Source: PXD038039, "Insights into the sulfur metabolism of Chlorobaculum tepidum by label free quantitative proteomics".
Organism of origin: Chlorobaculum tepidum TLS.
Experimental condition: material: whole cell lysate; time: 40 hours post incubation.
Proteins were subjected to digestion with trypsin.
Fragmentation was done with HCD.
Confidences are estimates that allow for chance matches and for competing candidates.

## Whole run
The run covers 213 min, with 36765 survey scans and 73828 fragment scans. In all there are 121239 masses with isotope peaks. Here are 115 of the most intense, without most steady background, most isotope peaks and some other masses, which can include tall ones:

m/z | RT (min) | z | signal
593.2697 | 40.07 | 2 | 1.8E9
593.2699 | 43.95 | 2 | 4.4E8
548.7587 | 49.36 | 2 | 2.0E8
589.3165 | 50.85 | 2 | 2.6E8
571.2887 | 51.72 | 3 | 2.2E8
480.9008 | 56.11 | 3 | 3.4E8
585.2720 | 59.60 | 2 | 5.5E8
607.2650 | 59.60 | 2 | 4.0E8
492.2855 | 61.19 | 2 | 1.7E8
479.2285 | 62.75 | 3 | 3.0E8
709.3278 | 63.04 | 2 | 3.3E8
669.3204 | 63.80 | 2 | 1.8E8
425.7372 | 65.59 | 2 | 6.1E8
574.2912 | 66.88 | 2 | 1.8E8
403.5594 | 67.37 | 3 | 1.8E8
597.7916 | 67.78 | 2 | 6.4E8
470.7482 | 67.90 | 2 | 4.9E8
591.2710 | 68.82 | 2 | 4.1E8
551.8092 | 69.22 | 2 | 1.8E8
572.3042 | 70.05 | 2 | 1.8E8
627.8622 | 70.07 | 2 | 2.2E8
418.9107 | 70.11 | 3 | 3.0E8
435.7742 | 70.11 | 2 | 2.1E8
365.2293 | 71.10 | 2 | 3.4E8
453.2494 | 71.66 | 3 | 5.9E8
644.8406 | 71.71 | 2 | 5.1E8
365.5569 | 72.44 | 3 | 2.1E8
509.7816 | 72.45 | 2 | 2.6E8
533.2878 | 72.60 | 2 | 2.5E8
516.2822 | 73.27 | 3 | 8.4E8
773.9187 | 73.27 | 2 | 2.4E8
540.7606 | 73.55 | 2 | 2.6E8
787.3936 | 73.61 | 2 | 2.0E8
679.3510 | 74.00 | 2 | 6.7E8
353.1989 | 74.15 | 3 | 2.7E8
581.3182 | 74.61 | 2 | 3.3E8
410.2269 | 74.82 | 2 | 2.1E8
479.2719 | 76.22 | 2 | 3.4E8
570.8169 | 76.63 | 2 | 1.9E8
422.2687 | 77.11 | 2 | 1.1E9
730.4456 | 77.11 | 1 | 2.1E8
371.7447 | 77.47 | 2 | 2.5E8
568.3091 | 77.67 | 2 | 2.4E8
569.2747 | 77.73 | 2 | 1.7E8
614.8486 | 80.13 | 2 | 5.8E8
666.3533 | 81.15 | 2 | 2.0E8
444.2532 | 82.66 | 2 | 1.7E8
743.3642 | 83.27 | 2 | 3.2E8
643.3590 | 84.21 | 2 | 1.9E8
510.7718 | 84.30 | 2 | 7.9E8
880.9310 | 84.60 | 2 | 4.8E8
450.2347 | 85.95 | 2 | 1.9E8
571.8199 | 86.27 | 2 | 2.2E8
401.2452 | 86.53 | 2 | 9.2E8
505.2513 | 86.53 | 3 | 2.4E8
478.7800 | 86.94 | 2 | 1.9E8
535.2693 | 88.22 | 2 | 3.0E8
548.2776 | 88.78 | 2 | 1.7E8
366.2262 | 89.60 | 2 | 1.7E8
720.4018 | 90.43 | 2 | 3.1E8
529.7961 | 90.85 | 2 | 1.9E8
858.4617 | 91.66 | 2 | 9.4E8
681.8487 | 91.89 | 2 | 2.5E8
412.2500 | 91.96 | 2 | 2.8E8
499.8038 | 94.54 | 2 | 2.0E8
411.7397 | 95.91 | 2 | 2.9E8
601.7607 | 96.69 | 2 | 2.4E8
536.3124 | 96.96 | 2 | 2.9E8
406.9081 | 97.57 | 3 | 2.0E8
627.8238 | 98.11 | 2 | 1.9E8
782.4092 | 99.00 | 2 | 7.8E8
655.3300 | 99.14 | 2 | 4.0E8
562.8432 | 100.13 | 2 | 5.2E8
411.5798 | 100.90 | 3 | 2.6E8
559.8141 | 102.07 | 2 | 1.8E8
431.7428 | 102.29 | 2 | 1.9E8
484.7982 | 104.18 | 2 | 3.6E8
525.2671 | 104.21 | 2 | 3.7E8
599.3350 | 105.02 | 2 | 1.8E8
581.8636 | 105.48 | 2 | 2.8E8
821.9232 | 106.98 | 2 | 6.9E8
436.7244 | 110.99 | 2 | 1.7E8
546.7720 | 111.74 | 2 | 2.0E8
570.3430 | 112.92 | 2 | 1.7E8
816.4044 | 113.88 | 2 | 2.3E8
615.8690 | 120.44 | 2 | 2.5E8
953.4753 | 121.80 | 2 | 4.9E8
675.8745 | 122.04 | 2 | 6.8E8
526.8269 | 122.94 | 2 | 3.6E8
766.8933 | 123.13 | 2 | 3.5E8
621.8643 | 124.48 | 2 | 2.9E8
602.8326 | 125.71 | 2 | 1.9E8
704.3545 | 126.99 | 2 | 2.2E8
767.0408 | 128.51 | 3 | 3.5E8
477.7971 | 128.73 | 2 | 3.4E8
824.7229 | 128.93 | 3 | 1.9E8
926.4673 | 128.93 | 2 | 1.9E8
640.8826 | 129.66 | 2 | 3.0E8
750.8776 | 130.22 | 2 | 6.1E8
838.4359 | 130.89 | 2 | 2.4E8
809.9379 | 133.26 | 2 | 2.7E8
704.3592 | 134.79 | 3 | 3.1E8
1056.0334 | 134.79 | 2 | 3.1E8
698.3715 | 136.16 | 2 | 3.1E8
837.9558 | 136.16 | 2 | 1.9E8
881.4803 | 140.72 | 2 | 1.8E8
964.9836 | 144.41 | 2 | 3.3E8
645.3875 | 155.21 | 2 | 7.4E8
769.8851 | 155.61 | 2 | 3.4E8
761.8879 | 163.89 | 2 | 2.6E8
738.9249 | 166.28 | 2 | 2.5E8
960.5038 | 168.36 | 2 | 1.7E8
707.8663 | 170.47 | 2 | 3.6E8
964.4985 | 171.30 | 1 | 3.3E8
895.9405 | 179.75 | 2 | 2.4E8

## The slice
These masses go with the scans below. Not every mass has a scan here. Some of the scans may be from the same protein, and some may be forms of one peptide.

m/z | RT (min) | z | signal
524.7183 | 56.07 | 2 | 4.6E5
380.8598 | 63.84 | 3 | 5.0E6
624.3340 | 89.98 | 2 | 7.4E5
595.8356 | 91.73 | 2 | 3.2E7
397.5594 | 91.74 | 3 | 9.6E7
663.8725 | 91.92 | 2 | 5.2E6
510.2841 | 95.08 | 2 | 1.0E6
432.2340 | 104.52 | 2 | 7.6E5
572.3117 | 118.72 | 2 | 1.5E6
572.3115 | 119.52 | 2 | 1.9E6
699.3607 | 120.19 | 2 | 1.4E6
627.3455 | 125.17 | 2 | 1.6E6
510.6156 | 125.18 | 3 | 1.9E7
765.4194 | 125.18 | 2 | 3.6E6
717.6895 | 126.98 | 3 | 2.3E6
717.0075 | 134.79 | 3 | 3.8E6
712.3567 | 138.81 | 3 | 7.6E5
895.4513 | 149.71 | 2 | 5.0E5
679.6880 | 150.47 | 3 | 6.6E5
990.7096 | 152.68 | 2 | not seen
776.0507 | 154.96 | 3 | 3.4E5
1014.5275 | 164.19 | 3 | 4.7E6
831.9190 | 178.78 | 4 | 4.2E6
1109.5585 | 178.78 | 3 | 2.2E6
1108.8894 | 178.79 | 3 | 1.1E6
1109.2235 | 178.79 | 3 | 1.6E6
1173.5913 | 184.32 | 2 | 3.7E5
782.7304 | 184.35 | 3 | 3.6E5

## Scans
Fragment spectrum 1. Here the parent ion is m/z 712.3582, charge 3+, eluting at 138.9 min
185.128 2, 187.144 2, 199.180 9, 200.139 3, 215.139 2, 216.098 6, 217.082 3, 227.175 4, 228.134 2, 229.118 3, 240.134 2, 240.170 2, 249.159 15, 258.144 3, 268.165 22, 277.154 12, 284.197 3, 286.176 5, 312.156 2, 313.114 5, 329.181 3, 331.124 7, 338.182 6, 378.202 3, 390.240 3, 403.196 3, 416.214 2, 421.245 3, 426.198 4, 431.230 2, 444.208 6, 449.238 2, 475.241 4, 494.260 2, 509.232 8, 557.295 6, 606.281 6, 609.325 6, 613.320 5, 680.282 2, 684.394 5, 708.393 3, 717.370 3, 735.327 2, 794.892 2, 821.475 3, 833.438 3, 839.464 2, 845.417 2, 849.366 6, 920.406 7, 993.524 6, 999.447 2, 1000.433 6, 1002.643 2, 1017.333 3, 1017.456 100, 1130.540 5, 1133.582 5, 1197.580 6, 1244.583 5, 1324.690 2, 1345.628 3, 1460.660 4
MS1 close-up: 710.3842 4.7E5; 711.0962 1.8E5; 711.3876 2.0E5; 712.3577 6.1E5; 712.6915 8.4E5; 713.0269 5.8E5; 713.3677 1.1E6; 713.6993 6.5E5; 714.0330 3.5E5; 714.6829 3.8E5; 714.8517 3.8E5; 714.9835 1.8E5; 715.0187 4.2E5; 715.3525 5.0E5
Putative IDs:
1. ATLYLLDTNIPANEMHYR, probability 0.98
Protein: Glycogen phosphorylase family protein (CT1596, Q8KC30)
Fragment ions:
TL-28 internal: 187.144
NI-28 internal: 200.139
TL internal: 215.139
TN internal: 216.098
DT internal: 217.082
NI internal: 228.134
LD internal: 229.118
LY-28 internal: 249.159
b3-18: 268.165
LY internal: 277.154
b3: 286.176
DTN-18 internal: 313.114
TNI internal: 329.181
DTN internal: 331.124
y2: 338.182
TLY internal: 378.202
LYL internal: 390.240
a4: 421.245
b4-18: 431.230
LDTN internal: 444.208
b4: 449.238
y3: 475.241
y8(2+): 509.232
y4: 606.281
PANEMH internal: 680.282
y5: 735.327
y6: 849.366
y7: 920.406
y8-18: 999.447
y8-17: 1000.433
y8: 1017.456
y9: 1130.540
y10: 1244.583
y11: 1345.628
y12: 1460.660
Another precursor seems to contribute: ILGM[Oxidation]GDIVSFVEK, charge 2, m/z 712.38; its peaks: b2 227.175, b3 284.197, y5 609.325, y6 708.393, y7 821.475, y9 993.524, y11 1197.580

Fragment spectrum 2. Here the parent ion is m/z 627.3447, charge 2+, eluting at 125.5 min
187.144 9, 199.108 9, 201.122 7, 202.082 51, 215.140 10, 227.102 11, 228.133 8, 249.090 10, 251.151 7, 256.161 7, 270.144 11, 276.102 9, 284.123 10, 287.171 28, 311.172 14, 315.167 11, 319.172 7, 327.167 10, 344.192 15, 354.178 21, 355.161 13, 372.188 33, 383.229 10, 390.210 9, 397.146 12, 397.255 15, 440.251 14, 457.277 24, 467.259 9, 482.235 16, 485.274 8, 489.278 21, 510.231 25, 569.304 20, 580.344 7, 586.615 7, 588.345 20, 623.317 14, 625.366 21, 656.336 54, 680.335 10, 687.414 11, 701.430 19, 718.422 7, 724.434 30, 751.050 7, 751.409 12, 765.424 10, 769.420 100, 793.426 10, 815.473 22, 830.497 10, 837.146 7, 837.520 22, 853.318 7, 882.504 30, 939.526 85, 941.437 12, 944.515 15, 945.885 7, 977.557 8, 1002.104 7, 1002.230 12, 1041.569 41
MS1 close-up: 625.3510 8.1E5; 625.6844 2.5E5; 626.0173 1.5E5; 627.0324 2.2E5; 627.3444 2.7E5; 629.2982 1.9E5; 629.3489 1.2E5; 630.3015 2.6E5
Putative IDs:
1. SGGLGILSGDHIK, probability 0.99
Protein: Glycogen phosphorylase family protein (CT1596, Q8KC30)
Fragment ions:
LS internal: 201.122
b3: 202.082
GGL internal: 228.133
HI internal: 251.151
a4: 287.171
b4: 315.167
a5: 344.192
b5-18: 354.178
b5: 372.188
SGDH internal: 397.146
y3: 397.255
a6: 457.277
b6-18: 467.259
b6: 485.274
y5: 569.304
b7-18: 580.344
y6: 656.336
y7-18: 751.409
y7: 769.420
y8: 882.504
y9: 939.526

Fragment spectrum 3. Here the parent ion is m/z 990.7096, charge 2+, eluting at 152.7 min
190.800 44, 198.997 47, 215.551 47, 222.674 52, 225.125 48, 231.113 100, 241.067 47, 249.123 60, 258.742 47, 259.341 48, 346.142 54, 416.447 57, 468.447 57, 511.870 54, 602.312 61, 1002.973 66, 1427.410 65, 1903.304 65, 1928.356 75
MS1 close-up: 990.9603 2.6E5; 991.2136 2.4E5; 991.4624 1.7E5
Putative IDs: unknown

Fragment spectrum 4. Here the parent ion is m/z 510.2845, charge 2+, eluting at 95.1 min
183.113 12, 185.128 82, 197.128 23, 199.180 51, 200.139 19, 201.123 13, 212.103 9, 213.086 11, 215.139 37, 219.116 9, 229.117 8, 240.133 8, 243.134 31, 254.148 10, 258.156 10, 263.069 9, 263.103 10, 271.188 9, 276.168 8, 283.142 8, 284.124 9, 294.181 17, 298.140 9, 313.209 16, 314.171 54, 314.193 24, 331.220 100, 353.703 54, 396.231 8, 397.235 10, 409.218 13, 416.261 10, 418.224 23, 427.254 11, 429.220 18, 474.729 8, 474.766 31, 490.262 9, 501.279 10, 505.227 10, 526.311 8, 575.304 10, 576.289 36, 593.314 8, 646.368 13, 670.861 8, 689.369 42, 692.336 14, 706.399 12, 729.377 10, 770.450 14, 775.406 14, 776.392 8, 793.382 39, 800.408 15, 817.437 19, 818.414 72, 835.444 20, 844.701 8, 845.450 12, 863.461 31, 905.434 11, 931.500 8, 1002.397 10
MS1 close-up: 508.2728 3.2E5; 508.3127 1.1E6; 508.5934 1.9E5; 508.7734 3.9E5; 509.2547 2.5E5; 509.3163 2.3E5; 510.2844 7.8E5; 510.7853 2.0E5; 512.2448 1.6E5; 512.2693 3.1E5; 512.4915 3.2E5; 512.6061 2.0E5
Putative IDs:
1. ALELFDRR, probability 0.99
Protein: Oxidoreductase, FAD-binding (CT0565, Q8KEW7)
Fragment ions:
b2: 185.128
LE-28 internal: 215.139
LE internal: 243.134
FD internal: 263.103
y2-18: 313.209
b3: 314.171
y2-17: 314.193
y2: 331.220
y5(2+): 353.703
y6-18(2+): 409.218
y6(2+): 418.224
b4: 427.254
y3-17: 429.220
y7(2+): 474.766
prec-18(2+): 501.279
ELFD internal: 505.227
y4-18: 575.304
y4-17: 576.289
y4: 593.314
y5-17: 689.369
y5: 706.399
y6-18: 817.437
y6-17: 818.414
y6: 835.444
b7: 845.450
y7-17: 931.500

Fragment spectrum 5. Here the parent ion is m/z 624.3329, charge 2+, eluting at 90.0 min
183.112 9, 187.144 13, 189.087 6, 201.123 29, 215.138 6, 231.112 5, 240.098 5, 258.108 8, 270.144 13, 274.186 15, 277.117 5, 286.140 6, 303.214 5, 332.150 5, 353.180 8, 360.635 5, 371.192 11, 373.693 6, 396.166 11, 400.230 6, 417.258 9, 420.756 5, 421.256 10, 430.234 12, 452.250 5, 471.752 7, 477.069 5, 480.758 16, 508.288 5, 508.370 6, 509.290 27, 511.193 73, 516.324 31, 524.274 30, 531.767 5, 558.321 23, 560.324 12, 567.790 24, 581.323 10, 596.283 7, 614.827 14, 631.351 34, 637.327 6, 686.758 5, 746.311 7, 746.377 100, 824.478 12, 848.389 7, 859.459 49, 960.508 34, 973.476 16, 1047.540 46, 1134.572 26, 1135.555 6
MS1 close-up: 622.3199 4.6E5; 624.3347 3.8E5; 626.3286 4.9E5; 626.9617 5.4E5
Putative IDs:
1. LSSTIDDVNKR, probability 0.99
Protein: Glycogen phosphorylase family protein (CT1596, Q8KC30)
Fragment ions:
b2-18: 183.112
TI-28 internal: 187.144
ST internal: 189.087
b2: 201.123
TI internal: 215.138
b3-18: 270.144
y2: 303.214
b4-18: 371.192
y6(2+): 373.693
y3-17: 400.230
y3: 417.258
y7(2+): 430.234
y8-18(2+): 471.752
y8(2+): 480.758
y4: 516.324
y9(2+): 524.274
y10(2+): 567.790
y5: 631.351
y6: 746.377
y7: 859.459
y8: 960.508
y9: 1047.540
y10: 1134.572

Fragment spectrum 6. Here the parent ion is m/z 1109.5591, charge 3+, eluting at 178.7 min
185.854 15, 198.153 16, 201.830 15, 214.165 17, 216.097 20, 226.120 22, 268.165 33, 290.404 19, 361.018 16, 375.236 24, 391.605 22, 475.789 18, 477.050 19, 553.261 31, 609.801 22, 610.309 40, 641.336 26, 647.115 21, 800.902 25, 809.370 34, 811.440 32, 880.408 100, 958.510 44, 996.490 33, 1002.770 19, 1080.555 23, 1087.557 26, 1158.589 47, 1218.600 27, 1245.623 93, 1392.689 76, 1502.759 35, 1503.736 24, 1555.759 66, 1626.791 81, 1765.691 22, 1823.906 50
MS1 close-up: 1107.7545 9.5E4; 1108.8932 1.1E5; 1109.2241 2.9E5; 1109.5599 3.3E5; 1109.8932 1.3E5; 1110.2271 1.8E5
Putative IDs:
1. NTWAAQHAPQLVANPVAYFSAEFGIHESLR as its M+2 isotope, probability 0.95
Protein: Glycogen phosphorylase family protein (CT1596, Q8KC30)
Fragment ions:
b2: 216.097
PQ internal: 226.120
PVA internal: 268.165
y3: 375.236
b10(2+): 553.261
b11(2+): 609.801
y5: 641.336
b7: 809.370
y7: 811.440
b8: 880.408
y8: 958.510
y9: 1087.557
y10: 1158.589
b11: 1218.600
y11: 1245.623
y12: 1392.689
b14: 1502.759
y13: 1555.759
y14: 1626.791

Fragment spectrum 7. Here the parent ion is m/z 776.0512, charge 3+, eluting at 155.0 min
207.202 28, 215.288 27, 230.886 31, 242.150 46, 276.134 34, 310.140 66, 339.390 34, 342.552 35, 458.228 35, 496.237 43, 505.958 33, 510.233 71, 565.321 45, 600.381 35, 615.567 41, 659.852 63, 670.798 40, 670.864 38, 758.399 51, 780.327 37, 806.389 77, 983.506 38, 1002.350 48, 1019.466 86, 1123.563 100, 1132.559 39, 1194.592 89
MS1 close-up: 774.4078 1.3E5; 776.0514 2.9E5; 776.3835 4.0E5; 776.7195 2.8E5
Putative IDs:
1. M[Oxidation]NFKNEPAAIAGFLEDTSNLK, probability 0.90
Protein: Oxidoreductase, FAD-binding (CT0565, Q8KEW7)
Fragment ions:
IAG internal: 242.150
AGF internal: 276.134
b9(2+): 510.233
b6: 780.327
y7: 806.389
b9: 1019.466
y10: 1123.563
b10: 1132.559
y11: 1194.592

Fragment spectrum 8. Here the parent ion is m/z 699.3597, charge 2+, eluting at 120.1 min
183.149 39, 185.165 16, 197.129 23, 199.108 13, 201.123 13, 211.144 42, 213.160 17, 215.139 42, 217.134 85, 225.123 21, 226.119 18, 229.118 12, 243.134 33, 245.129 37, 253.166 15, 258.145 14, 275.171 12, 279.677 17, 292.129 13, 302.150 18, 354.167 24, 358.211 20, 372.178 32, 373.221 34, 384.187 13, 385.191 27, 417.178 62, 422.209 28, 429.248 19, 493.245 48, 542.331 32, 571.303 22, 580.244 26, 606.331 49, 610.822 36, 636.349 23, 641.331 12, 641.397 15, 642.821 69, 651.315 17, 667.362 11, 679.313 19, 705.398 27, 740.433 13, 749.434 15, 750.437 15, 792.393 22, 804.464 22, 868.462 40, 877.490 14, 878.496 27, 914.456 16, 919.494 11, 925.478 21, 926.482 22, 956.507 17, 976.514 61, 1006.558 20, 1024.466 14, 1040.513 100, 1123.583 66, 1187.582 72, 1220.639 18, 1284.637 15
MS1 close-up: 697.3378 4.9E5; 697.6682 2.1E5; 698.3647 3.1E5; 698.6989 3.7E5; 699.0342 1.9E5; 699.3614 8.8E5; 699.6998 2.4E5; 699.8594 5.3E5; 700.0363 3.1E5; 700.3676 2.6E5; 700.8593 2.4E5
Putative IDs:
1. IPFGDYVIAM[Oxidation]QK, probability 0.99
Protein: Oxidoreductase, FAD-binding (CT0565, Q8KEW7)
Fragment ions:
a2: 183.149
b2: 211.144
y2-17: 258.145
y2: 275.171
PFG internal: 302.150
b3: 358.211
PFGD internal: 417.178
y3: 422.209
y4-64: 429.248
y4: 493.245
y5-64: 542.331
PFGDY internal: 580.244
y5: 606.331
y11-64(2+): 610.822
y6-64: 641.397
y11(2+): 642.821
prec-64(2+): 667.362
PFGDYV internal: 679.313
y6: 705.398
b7: 792.393
y7-64: 804.464
y7: 868.462
y8-64: 919.494
b9: 976.514
y9: 1040.513
y10-64: 1123.583
y10: 1187.582
y11-64: 1220.639
y11: 1284.637
Another precursor seems to contribute: RLVDTDPQYQQLVQYAR, charge 3, m/z 698.37; its peaks: y5 636.349, y6 749.434, y7 877.490, b8 925.478

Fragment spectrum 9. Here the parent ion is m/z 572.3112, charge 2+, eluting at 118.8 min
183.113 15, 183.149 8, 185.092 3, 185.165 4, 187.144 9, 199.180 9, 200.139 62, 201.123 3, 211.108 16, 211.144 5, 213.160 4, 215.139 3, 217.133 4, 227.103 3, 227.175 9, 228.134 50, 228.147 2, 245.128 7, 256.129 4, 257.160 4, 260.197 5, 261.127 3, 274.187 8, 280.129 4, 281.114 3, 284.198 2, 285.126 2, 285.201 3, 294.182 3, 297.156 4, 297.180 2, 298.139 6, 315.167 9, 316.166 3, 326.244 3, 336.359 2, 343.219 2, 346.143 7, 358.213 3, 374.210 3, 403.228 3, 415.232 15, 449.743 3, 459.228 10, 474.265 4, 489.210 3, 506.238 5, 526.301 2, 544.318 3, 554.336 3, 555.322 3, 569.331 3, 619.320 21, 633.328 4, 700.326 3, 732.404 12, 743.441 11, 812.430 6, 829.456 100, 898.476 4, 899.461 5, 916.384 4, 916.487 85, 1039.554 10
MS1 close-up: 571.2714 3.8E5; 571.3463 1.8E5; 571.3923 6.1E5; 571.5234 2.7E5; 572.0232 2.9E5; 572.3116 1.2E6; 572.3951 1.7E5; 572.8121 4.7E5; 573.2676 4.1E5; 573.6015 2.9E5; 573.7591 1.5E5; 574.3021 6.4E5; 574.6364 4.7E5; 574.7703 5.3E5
Putative IDs:
1. NLSPLLW[Oxidation]ER, probability 0.70
2. anything else, probability 0.30
Protein: Glycogen phosphorylase family protein (CT1596, Q8KC30), if the peptide is right
Fragment ions:
LS-18 internal: 183.113
PL-28 internal: 183.149
SP internal: 185.092
LL-28 internal: 199.180
a2: 200.139
LS internal: 201.123
b2-17: 211.108
PL internal: 211.144
LL internal: 227.175
b2: 228.134
b3-18: 297.156
b3-17: 298.139
b3: 315.167
LW[Oxidation] internal: 316.166
y6(2+): 415.232
y7-18(2+): 449.743
y3-17: 489.210
y3: 506.238
PLLW[Oxidation] internal: 526.301
y4: 619.320
y5: 732.404
y6-17: 812.430
y6: 829.456
y7-18: 898.476
y7-17: 899.461
y7: 916.487

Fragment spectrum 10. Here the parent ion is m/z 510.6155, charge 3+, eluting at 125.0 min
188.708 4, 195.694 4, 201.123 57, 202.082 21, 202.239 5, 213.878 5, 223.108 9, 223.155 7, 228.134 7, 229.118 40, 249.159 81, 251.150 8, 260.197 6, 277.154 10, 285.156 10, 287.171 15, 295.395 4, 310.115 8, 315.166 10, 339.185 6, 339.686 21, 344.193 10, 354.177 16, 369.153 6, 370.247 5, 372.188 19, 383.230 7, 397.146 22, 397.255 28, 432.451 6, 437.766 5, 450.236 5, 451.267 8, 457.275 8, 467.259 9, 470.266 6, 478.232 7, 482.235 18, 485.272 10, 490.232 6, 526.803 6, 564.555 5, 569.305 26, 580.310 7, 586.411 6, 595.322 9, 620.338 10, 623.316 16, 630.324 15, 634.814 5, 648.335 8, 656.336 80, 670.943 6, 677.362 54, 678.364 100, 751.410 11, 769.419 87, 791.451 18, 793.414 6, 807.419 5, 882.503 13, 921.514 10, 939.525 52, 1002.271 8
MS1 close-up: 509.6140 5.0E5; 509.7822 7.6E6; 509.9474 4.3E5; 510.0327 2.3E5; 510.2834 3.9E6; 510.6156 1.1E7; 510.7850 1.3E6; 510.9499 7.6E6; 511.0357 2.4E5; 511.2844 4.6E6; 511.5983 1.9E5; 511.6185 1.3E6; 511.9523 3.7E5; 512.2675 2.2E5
Relative to scan 2, the neutral mass is about 276.15 Da heavier. The two peak together, so the shorter may have broken off the longer in the ion source. The peaks in common include that scan's y3, y5, y6, y7, y8 and y9. Moved by the same mass: that scan's b3 to 478.232 (b5 here), b5 to 648.335 (b7 here).
Putative IDs:
1. LYSGGLGILSGDHIK, probability 0.99
Protein: Glycogen phosphorylase family protein (CT1596, Q8KC30)
Fragment ions:
LS internal: 201.123
SGG internal: 202.082
HI-28 internal: 223.155
GGL internal: 228.134
a2: 249.159
HI internal: 251.150
y2: 260.197
b2: 277.154
y5(2+): 285.156
GDH internal: 310.115
SGGL internal: 315.166
SGDH internal: 397.146
y3: 397.255
a5: 450.236
y9(2+): 470.266
b5: 478.232
y10(2+): 526.803
y5: 569.305
a7: 620.338
b7-18: 630.324
b7: 648.335
y6: 656.336
y7-18: 751.410
y7: 769.419
y8: 882.503
y9-18: 921.514
y9: 939.525

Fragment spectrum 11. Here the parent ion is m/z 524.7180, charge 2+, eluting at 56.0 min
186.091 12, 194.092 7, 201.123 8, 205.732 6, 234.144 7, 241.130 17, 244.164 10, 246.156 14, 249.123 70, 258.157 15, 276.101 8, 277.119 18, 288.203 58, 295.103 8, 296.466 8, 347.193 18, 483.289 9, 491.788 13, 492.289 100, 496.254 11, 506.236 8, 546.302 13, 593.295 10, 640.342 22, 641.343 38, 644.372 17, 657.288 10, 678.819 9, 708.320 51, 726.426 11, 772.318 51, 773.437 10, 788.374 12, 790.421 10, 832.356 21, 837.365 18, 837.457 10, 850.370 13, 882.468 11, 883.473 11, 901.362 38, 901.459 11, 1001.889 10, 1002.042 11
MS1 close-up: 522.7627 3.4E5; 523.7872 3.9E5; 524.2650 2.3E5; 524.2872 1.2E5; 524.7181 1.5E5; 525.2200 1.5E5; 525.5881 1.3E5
Putative IDs:
1. FEDYM[Oxidation]AEK, probability 0.99
Protein: Glycogen phosphorylase family protein (CT1596, Q8KC30)
Fragment ions:
a2: 249.123
b2: 277.119
y3: 347.193
y5-64: 593.295
y5: 657.288
y6-64: 708.320
y6: 772.318
y7-64: 837.365
y7: 901.362

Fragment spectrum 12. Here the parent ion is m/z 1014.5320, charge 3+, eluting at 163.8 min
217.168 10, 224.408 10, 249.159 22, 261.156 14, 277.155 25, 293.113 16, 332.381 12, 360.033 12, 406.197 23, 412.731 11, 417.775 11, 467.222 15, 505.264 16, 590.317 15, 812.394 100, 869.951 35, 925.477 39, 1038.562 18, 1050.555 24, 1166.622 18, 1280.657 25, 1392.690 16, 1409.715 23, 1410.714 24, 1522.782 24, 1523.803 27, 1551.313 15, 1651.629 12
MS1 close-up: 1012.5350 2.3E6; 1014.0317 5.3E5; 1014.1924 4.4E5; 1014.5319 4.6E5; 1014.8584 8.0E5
Putative IDs: none found
A peptide near this m/z would explain some peaks: LYEVLENQIIPTFYER, charge 2, m/z 1014.03; its peaks: b2 277.155, b3 406.197, y3 467.222, b4 505.264, y6 812.394, y7 925.477, y8 1038.562, y9 1166.622, y10 1280.657, y11 1409.715, y12 1522.782

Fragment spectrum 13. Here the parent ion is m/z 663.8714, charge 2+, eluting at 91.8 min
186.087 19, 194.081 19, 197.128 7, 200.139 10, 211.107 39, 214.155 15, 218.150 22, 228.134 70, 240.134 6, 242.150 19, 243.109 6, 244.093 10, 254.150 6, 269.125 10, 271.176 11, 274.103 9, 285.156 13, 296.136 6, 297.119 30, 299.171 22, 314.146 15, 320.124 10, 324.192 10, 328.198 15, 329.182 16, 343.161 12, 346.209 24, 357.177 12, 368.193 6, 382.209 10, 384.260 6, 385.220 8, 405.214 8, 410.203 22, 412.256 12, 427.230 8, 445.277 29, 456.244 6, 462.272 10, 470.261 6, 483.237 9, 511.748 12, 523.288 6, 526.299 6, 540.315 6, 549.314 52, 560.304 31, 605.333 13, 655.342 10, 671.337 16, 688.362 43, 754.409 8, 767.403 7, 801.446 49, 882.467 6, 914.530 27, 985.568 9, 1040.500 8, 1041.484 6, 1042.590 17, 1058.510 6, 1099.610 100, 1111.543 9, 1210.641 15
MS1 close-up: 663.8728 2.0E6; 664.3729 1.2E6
Putative IDs:
1. VQGGALLQDVQAK, probability 0.99
Protein: Oxidoreductase, FAD-binding (CT0565, Q8KEW7)
Fragment ions:
QG internal: 186.087
a2: 200.139
b2-17: 211.107
LQ-28 internal: 214.155
y2: 218.150
b2: 228.134
LQ internal: 242.150
QGG internal: 243.109
QD internal: 244.093
b3: 285.156
VQA internal: 299.171
QGGA internal: 314.146
y3-18: 328.198
y3-17: 329.182
QDV internal: 343.161
y3: 346.209
LQD internal: 357.177
y4: 445.277
LQDV internal: 456.244
LLQD internal: 470.261
b6: 526.299
y5: 560.304
y12-18(2+): 605.333
y6-17: 671.337
y6: 688.362
y7: 801.446
b9: 882.467
y8: 914.530
y9: 985.568
y10: 1042.590
y11: 1099.610
y12-17: 1210.641

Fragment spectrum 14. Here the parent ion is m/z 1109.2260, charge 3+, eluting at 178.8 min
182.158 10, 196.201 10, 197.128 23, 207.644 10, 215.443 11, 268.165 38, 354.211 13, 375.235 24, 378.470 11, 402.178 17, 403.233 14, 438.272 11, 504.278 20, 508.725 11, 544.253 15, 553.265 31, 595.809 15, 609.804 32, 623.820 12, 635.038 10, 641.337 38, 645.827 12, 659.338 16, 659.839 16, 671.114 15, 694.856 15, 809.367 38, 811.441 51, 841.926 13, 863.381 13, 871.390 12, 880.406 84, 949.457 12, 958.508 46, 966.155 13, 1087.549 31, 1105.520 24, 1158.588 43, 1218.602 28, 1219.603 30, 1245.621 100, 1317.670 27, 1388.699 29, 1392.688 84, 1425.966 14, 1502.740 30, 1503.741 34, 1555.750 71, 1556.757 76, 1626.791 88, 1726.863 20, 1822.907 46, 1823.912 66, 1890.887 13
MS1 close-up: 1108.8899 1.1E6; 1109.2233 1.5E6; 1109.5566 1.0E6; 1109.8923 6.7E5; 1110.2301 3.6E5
Putative IDs:
1. NTWAAQHAPQLVANPVAYFSAEFGIHESLR as its M+1 isotope, probability 0.98
Protein: Glycogen phosphorylase family protein (CT1596, Q8KC30)
Fragment ions:
PV internal: 197.128
PVA internal: 268.165
y3: 375.235
b3: 402.178
PQLV internal: 438.272
y4: 504.278
b5: 544.253
b10(2+): 553.265
b11(2+): 609.804
y5: 641.337
b12(2+): 659.338
b12(2+) M+1: 659.839
b13(2+): 694.856
b7: 809.367
y7: 811.441
b8-17: 863.381
b8: 880.406
y8: 958.508
y9: 1087.549
b10: 1105.520
y10: 1158.588
b11: 1218.602
b11 M+1: 1219.603
y11: 1245.621
b12: 1317.670
b13: 1388.699
y12: 1392.688
b14: 1502.740
b14 M+1: 1503.741
y13: 1555.750
y13 M+1: 1556.757
y14: 1626.791
y16: 1822.907
y16 M+1: 1823.912

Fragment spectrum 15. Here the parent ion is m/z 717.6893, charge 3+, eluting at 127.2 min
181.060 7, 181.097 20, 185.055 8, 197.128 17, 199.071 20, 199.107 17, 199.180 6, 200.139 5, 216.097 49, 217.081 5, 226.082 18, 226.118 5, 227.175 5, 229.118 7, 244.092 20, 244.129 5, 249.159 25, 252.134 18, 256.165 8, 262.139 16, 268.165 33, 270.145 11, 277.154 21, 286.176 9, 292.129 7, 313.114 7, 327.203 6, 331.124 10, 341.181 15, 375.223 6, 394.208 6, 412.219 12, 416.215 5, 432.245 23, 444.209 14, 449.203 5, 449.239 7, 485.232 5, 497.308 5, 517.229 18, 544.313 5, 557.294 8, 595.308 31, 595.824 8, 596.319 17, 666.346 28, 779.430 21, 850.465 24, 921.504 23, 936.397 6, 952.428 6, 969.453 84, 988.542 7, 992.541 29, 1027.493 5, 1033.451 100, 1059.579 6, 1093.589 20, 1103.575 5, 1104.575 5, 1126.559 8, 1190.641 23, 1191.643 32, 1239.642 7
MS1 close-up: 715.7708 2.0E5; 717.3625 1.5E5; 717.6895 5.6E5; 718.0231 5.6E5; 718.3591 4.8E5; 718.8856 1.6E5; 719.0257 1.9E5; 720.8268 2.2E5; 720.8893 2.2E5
Compared with scan 1, the neutral mass is about 15.99 Da heavier. Recurring here: scan 1's b3 and b4. Moved by the same mass, divided by the ion's charge: that scan's y7 to 936.397, y8 to 1033.451, y8(2+) to 517.229.
Putative IDs:
1. ATLYLLDTNIPANEM[Oxidation]HYR, probability 0.60
2. anything else, probability 0.40
Protein: Glycogen phosphorylase family protein (CT1596, Q8KC30), if the peptide is right
Fragment ions:
b3-18: 268.165
b3: 286.176
b4: 449.239
y8-64(2+): 485.232
y8(2+): 517.229
b5-18: 544.313
y7: 936.397
y8-64: 969.453
y8: 1033.451

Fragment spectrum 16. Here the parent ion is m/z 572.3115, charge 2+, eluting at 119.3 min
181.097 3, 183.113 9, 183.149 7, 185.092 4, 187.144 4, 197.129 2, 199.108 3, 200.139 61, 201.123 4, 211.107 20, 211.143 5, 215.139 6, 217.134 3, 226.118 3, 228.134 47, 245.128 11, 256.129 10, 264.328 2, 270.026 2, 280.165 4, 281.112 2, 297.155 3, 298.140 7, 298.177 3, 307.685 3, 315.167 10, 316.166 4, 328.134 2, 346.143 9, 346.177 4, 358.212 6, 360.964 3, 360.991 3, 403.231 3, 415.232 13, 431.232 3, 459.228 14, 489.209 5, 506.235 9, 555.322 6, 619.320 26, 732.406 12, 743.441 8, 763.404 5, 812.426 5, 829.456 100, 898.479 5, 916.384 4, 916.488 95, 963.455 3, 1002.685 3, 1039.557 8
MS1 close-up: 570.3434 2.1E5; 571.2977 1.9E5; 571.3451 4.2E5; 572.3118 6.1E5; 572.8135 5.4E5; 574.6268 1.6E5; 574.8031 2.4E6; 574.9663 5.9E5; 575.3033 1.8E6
Putative IDs:
1. NLSPLLW[Oxidation]ER, probability 0.70
2. anything else, probability 0.30
Protein: Glycogen phosphorylase family protein (CT1596, Q8KC30), if the peptide is right
Fragment ions:
LS-18 internal: 183.113
PL-28 internal: 183.149
SP internal: 185.092
a2: 200.139
LS internal: 201.123
b2-17: 211.107
PL internal: 211.143
b2: 228.134
LSP-18 internal: 280.165
b3-18: 297.155
b3-17: 298.140
LSP internal: 298.177
b3: 315.167
LW[Oxidation] internal: 316.166
y6(2+): 415.232
y3-17: 489.209
y3: 506.235
y4: 619.320
y5: 732.406
y6-17: 812.426
y6: 829.456
y7-18: 898.479
y7: 916.488

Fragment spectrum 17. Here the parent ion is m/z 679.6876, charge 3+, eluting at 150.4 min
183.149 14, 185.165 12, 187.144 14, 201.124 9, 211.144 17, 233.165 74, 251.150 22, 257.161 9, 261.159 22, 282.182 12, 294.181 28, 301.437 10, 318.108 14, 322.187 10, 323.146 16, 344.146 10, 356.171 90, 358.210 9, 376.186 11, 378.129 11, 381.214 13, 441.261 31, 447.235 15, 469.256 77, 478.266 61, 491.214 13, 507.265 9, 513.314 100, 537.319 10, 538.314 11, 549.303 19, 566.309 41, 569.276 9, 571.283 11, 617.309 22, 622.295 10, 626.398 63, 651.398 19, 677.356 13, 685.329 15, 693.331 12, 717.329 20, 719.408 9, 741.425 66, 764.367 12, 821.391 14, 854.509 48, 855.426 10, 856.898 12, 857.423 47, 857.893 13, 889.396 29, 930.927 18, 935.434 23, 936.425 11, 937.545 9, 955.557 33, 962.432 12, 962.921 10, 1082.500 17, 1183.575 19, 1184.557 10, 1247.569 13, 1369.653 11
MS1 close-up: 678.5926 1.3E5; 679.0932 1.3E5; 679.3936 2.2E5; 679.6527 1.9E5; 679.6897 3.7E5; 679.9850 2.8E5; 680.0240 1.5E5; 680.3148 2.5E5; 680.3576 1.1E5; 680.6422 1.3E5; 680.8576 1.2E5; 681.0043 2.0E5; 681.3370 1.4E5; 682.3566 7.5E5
Putative IDs:
1. GQHLADAAGNFTLDLPLAGR, probability 0.99
Protein: Oxidoreductase, FAD-binding (CT0565, Q8KEW7)
Fragment ions:
y5(2+): 257.161
PLA internal: 282.182
HLA internal: 322.187
b3: 323.146
b5: 507.265
y5: 513.314
b6: 622.295
y6: 626.398
b7: 693.331
y7: 741.425
b8: 764.367
b9: 821.391
y8: 854.509
b10: 935.434
y9-18: 937.545
y9: 955.557
b11: 1082.500

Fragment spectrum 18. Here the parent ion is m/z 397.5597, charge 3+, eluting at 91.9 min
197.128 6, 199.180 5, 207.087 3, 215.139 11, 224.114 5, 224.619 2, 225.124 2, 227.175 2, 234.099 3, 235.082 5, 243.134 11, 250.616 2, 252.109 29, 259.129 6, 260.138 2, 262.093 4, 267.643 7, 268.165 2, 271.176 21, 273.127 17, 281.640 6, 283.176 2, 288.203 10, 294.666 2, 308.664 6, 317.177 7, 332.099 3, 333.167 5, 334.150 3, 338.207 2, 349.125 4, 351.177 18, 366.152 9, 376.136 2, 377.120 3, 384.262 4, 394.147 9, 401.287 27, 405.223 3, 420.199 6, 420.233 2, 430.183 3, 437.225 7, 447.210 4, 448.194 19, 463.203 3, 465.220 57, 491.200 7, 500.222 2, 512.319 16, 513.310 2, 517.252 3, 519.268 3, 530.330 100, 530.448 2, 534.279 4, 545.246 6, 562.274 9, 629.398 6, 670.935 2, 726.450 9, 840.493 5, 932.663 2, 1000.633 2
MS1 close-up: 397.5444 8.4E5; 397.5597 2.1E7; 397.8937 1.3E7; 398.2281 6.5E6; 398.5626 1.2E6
Putative IDs:
1. VNHNPVELLR, probability 0.99
Protein: Glycogen phosphorylase family protein (CT1596, Q8KC30)
Fragment ions:
PV internal: 197.128
LL-28 internal: 199.180
EL-28 internal: 215.139
NH-28 internal: 224.114
EL-18 internal: 225.124
LL internal: 227.175
EL internal: 243.134
NH internal: 252.109
y2-17: 271.176
b5-17(2+): 273.127
b5(2+): 281.640
y2: 288.203
b3-18: 333.167
b3-17: 334.150
b3: 351.177
NHN internal: 366.152
y3-17: 384.262
y3: 401.287
a4: 437.225
b4-18: 447.210
b4-17: 448.194
NHNP internal: 463.203
b4: 465.220
y4-18: 512.319
y4: 530.330
a5: 534.279
b5-17: 545.246
b5: 562.274
y5: 629.398
y6: 726.450
y7: 840.493

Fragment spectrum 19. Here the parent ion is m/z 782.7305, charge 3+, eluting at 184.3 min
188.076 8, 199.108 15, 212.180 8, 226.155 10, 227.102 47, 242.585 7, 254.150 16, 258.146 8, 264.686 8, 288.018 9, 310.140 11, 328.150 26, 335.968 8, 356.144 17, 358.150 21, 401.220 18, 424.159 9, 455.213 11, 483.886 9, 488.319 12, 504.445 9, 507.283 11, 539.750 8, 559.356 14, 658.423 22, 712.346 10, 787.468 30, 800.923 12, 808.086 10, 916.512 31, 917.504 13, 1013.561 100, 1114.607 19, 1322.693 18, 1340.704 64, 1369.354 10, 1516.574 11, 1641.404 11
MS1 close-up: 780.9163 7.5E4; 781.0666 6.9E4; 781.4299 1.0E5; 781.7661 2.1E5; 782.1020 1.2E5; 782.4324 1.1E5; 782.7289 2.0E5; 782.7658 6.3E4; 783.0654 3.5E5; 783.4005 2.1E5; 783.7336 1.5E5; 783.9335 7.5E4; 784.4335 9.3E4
Putative IDs:
1. NGWTPGVFFPETPEEVASLLR, probability 0.99
Protein: Oxidoreductase, FAD-binding (CT0565, Q8KEW7)
Fragment ions:
TP internal: 199.108
PE internal: 227.102
PGV internal: 254.150
VAS internal: 258.146
PET-18 internal: 310.140
PET internal: 328.150
PEE internal: 356.144
b3: 358.150
PGVF internal: 401.220
PEEV internal: 455.213
y4: 488.319
y9(2+): 507.283
y5: 559.356
y6: 658.423
b7: 712.346
y7: 787.468
y8: 916.512
y9: 1013.561
y10: 1114.607
y12-18: 1322.693
y12: 1340.704

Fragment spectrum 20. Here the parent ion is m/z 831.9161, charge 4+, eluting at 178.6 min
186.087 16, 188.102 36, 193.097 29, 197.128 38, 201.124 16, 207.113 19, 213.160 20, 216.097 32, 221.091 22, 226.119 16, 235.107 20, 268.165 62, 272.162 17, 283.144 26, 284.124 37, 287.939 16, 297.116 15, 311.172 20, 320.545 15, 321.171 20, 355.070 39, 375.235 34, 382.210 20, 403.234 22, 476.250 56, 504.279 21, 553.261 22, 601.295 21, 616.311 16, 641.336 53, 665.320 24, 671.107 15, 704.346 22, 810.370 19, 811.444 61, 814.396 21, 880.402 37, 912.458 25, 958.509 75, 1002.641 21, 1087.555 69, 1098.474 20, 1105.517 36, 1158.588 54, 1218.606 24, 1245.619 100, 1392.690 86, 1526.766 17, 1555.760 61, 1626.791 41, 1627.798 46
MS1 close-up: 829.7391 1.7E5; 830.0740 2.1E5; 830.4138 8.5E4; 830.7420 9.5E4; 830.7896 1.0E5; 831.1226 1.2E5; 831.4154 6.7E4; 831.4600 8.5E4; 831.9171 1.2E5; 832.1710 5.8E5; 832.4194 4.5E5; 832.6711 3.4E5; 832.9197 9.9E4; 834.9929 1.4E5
Putative IDs:
1. NTWAAQHAPQLVANPVAYFSAEFGIHESLR, probability 0.99
Protein: Glycogen phosphorylase family protein (CT1596, Q8KC30)
Fragment ions:
AN internal: 186.087
a2: 188.102
PV internal: 197.128
SL internal: 201.124
AY-28 internal: 207.113
LV internal: 213.160
b2: 216.097
PQ internal: 226.119
AY internal: 235.107
PVA internal: 268.165
NPV internal: 311.172
y5(2+): 321.171
y3: 375.235
VANP internal: 382.210
y4: 504.279
b10(2+): 553.261
b11-17(2+): 601.295
y5: 641.336
y7: 811.444
b8: 880.402
y8: 958.509
y9: 1087.555
b10: 1105.517
y10: 1158.588
b11: 1218.606
y11: 1245.619
y12: 1392.690
y13: 1555.760
y14: 1626.791
y14 M+1: 1627.798

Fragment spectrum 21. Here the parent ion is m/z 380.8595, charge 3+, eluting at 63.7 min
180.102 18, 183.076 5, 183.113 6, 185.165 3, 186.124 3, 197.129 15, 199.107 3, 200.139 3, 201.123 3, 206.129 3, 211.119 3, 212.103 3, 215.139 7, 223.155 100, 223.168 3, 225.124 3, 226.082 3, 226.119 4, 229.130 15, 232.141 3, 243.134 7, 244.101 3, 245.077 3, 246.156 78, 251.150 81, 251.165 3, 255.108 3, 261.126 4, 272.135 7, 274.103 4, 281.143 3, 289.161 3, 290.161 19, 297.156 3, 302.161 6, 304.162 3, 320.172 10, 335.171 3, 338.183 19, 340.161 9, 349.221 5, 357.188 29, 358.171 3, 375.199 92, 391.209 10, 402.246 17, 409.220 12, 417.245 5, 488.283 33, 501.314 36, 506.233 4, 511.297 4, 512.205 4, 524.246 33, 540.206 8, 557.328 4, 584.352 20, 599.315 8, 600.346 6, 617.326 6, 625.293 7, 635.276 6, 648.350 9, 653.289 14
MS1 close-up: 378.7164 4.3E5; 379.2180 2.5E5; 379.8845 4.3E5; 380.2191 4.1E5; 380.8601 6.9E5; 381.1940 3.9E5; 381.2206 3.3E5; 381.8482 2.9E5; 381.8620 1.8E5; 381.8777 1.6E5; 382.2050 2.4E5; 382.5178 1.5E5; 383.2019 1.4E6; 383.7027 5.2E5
Putative IDs:
1. HISADELEAR, probability 0.99
Protein: Glycogen phosphorylase family protein (CT1596, Q8KC30)
Fragment ions:
IS-18 internal: 183.113
IS internal: 201.123
EL-28 internal: 215.139
a2: 223.155
EL-18 internal: 225.124
y2-17: 229.130
EL internal: 243.134
DE internal: 245.077
y2: 246.156
b2: 251.150
SAD internal: 274.103
b3-18: 320.172
y9(3+): 335.171
b3: 338.183
y3-18: 357.188
y3-17: 358.171
y3: 375.199
b4-18: 391.209
b4: 409.220
y4: 488.283
b5-18: 506.233
b5: 524.246
y5-18: 599.315
y5: 617.326
a6: 625.293
b6-18: 635.276
b6: 653.289

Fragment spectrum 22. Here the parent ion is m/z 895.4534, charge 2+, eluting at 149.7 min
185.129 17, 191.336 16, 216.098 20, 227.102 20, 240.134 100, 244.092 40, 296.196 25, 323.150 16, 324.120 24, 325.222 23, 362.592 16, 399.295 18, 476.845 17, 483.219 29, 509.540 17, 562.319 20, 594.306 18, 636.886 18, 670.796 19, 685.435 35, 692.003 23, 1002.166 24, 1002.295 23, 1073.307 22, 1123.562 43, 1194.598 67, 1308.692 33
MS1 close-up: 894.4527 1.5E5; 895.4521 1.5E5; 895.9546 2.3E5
Compared with scan 7, the neutral mass is about 536.24 Da lighter. Recurring here: scan 7's y10 and y11. Moved by the same mass: that scan's b6 to 244.092 (b2 here), b9 to 483.219 (b5 here).
Putative IDs:
1. NEPAAIAGFLEDTSNLK, probability 0.90
Protein: Oxidoreductase, FAD-binding (CT0565, Q8KEW7)
Fragment ions:
a2: 216.098
PAA internal: 240.134
b2: 244.092
b3-17: 324.120
b5: 483.219
y5: 562.319
y10: 1123.562
y11: 1194.598

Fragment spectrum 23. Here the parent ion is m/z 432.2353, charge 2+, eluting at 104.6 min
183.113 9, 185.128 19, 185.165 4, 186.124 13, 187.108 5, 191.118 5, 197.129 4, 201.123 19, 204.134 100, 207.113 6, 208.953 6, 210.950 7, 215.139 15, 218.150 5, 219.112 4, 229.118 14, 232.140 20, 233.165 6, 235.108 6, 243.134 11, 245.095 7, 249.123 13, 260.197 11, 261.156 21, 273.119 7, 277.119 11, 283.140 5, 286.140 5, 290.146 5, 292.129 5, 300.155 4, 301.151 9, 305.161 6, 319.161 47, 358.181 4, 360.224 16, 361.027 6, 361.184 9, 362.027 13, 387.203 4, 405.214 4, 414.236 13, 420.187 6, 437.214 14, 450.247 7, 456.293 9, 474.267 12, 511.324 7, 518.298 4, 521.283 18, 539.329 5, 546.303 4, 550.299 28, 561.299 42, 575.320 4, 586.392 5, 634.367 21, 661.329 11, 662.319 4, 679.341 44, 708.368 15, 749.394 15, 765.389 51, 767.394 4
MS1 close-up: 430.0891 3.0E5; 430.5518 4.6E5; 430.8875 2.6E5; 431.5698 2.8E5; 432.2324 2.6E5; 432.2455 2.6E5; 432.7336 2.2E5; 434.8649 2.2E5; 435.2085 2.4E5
Against scan 4, the neutral mass is about 156.10 Da lighter. Shared peaks include scan 4's b2. Moved by the same mass: that scan's y4 to 437.214 (y3 here), y5 to 550.299 (y4 here), y6 to 679.341 (y5 here).
Putative IDs:
1. ALELFDR, probability 0.95
Protein: Oxidoreductase, FAD-binding (CT0565, Q8KEW7)
Fragment ions:
b2: 185.128
y2-17: 273.119
y2: 290.146
y3-17: 420.187
y3: 437.214
y4: 550.299
y5-18: 661.329
y5-17: 662.319
y5: 679.341

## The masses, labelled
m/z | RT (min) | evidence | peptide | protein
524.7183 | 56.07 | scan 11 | FEDYM[Oxidation]AEK | Glycogen phosphorylase family protein (Q8KC30)
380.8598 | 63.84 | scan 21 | HISADELEAR | Glycogen phosphorylase family protein (Q8KC30)
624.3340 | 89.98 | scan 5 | LSSTIDDVNKR | Glycogen phosphorylase family protein (Q8KC30)
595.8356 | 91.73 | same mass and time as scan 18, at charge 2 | VNHNPVELLR | Glycogen phosphorylase family protein (Q8KC30)
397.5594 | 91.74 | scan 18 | VNHNPVELLR | Glycogen phosphorylase family protein (Q8KC30)
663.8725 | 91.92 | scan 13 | VQGGALLQDVQAK | Oxidoreductase, FAD-binding (Q8KEW7)
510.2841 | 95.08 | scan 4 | ALELFDRR | Oxidoreductase, FAD-binding (Q8KEW7)
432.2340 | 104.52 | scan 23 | ALELFDR | Oxidoreductase, FAD-binding (Q8KEW7)
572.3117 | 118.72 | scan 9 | NLSPLLW[Oxidation]ER (uncertain) | Glycogen phosphorylase family protein (Q8KC30), if the peptide is right
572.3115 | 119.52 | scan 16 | NLSPLLW[Oxidation]ER (uncertain) | Glycogen phosphorylase family protein (Q8KC30), if the peptide is right
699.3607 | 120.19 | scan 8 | IPFGDYVIAM[Oxidation]QK | Oxidoreductase, FAD-binding (Q8KEW7)
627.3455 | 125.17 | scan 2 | SGGLGILSGDHIK | Glycogen phosphorylase family protein (Q8KC30)
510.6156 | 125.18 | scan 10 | LYSGGLGILSGDHIK | Glycogen phosphorylase family protein (Q8KC30)
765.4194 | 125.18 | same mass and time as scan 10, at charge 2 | LYSGGLGILSGDHIK | Glycogen phosphorylase family protein (Q8KC30)
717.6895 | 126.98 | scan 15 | ATLYLLDTNIPANEM[Oxidation]HYR (uncertain) | Glycogen phosphorylase family protein (Q8KC30), if the peptide is right
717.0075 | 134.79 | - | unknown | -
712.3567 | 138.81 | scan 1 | ATLYLLDTNIPANEMHYR | Glycogen phosphorylase family protein (Q8KC30)
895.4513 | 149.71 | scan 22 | NEPAAIAGFLEDTSNLK | Oxidoreductase, FAD-binding (Q8KEW7)
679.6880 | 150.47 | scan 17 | GQHLADAAGNFTLDLPLAGR | Oxidoreductase, FAD-binding (Q8KEW7)
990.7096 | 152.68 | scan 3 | unknown | -
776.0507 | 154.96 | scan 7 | M[Oxidation]NFKNEPAAIAGFLEDTSNLK | Oxidoreductase, FAD-binding (Q8KEW7)
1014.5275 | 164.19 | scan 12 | unknown | -
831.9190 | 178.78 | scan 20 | NTWAAQHAPQLVANPVAYFSAEFGIHESLR | Glycogen phosphorylase family protein (Q8KC30)
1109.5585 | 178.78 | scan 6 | NTWAAQHAPQLVANPVAYFSAEFGIHESLR as its M+2 isotope | Glycogen phosphorylase family protein (Q8KC30)
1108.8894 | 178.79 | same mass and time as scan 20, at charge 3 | NTWAAQHAPQLVANPVAYFSAEFGIHESLR | Glycogen phosphorylase family protein (Q8KC30)
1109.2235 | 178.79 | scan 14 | NTWAAQHAPQLVANPVAYFSAEFGIHESLR as its M+1 isotope | Glycogen phosphorylase family protein (Q8KC30)
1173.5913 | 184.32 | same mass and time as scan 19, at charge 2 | NGWTPGVFFPETPEEVASLLR | Oxidoreductase, FAD-binding (Q8KEW7)
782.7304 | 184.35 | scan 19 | NGWTPGVFFPETPEEVASLLR | Oxidoreductase, FAD-binding (Q8KEW7)

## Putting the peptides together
- Scans 1, 2, 5, 6, 10, 11, 14, 18, 20 and 21: 8 peptides of Glycogen phosphorylase family protein (CT1596, Q8KC30). These scans cover residues 38-57, 62-125 and 204-221 of its 707 residues. Scans 9, 15 and 16 may belong here too.
- Scans 4, 7, 8, 13, 17, 19, 22 and 23: 8 peptides of Oxidoreductase, FAD-binding (CT0565, Q8KEW7). These scans cover residues 1-42, 65-76, 95-107, 167-186 and 273-280 of its 494 residues.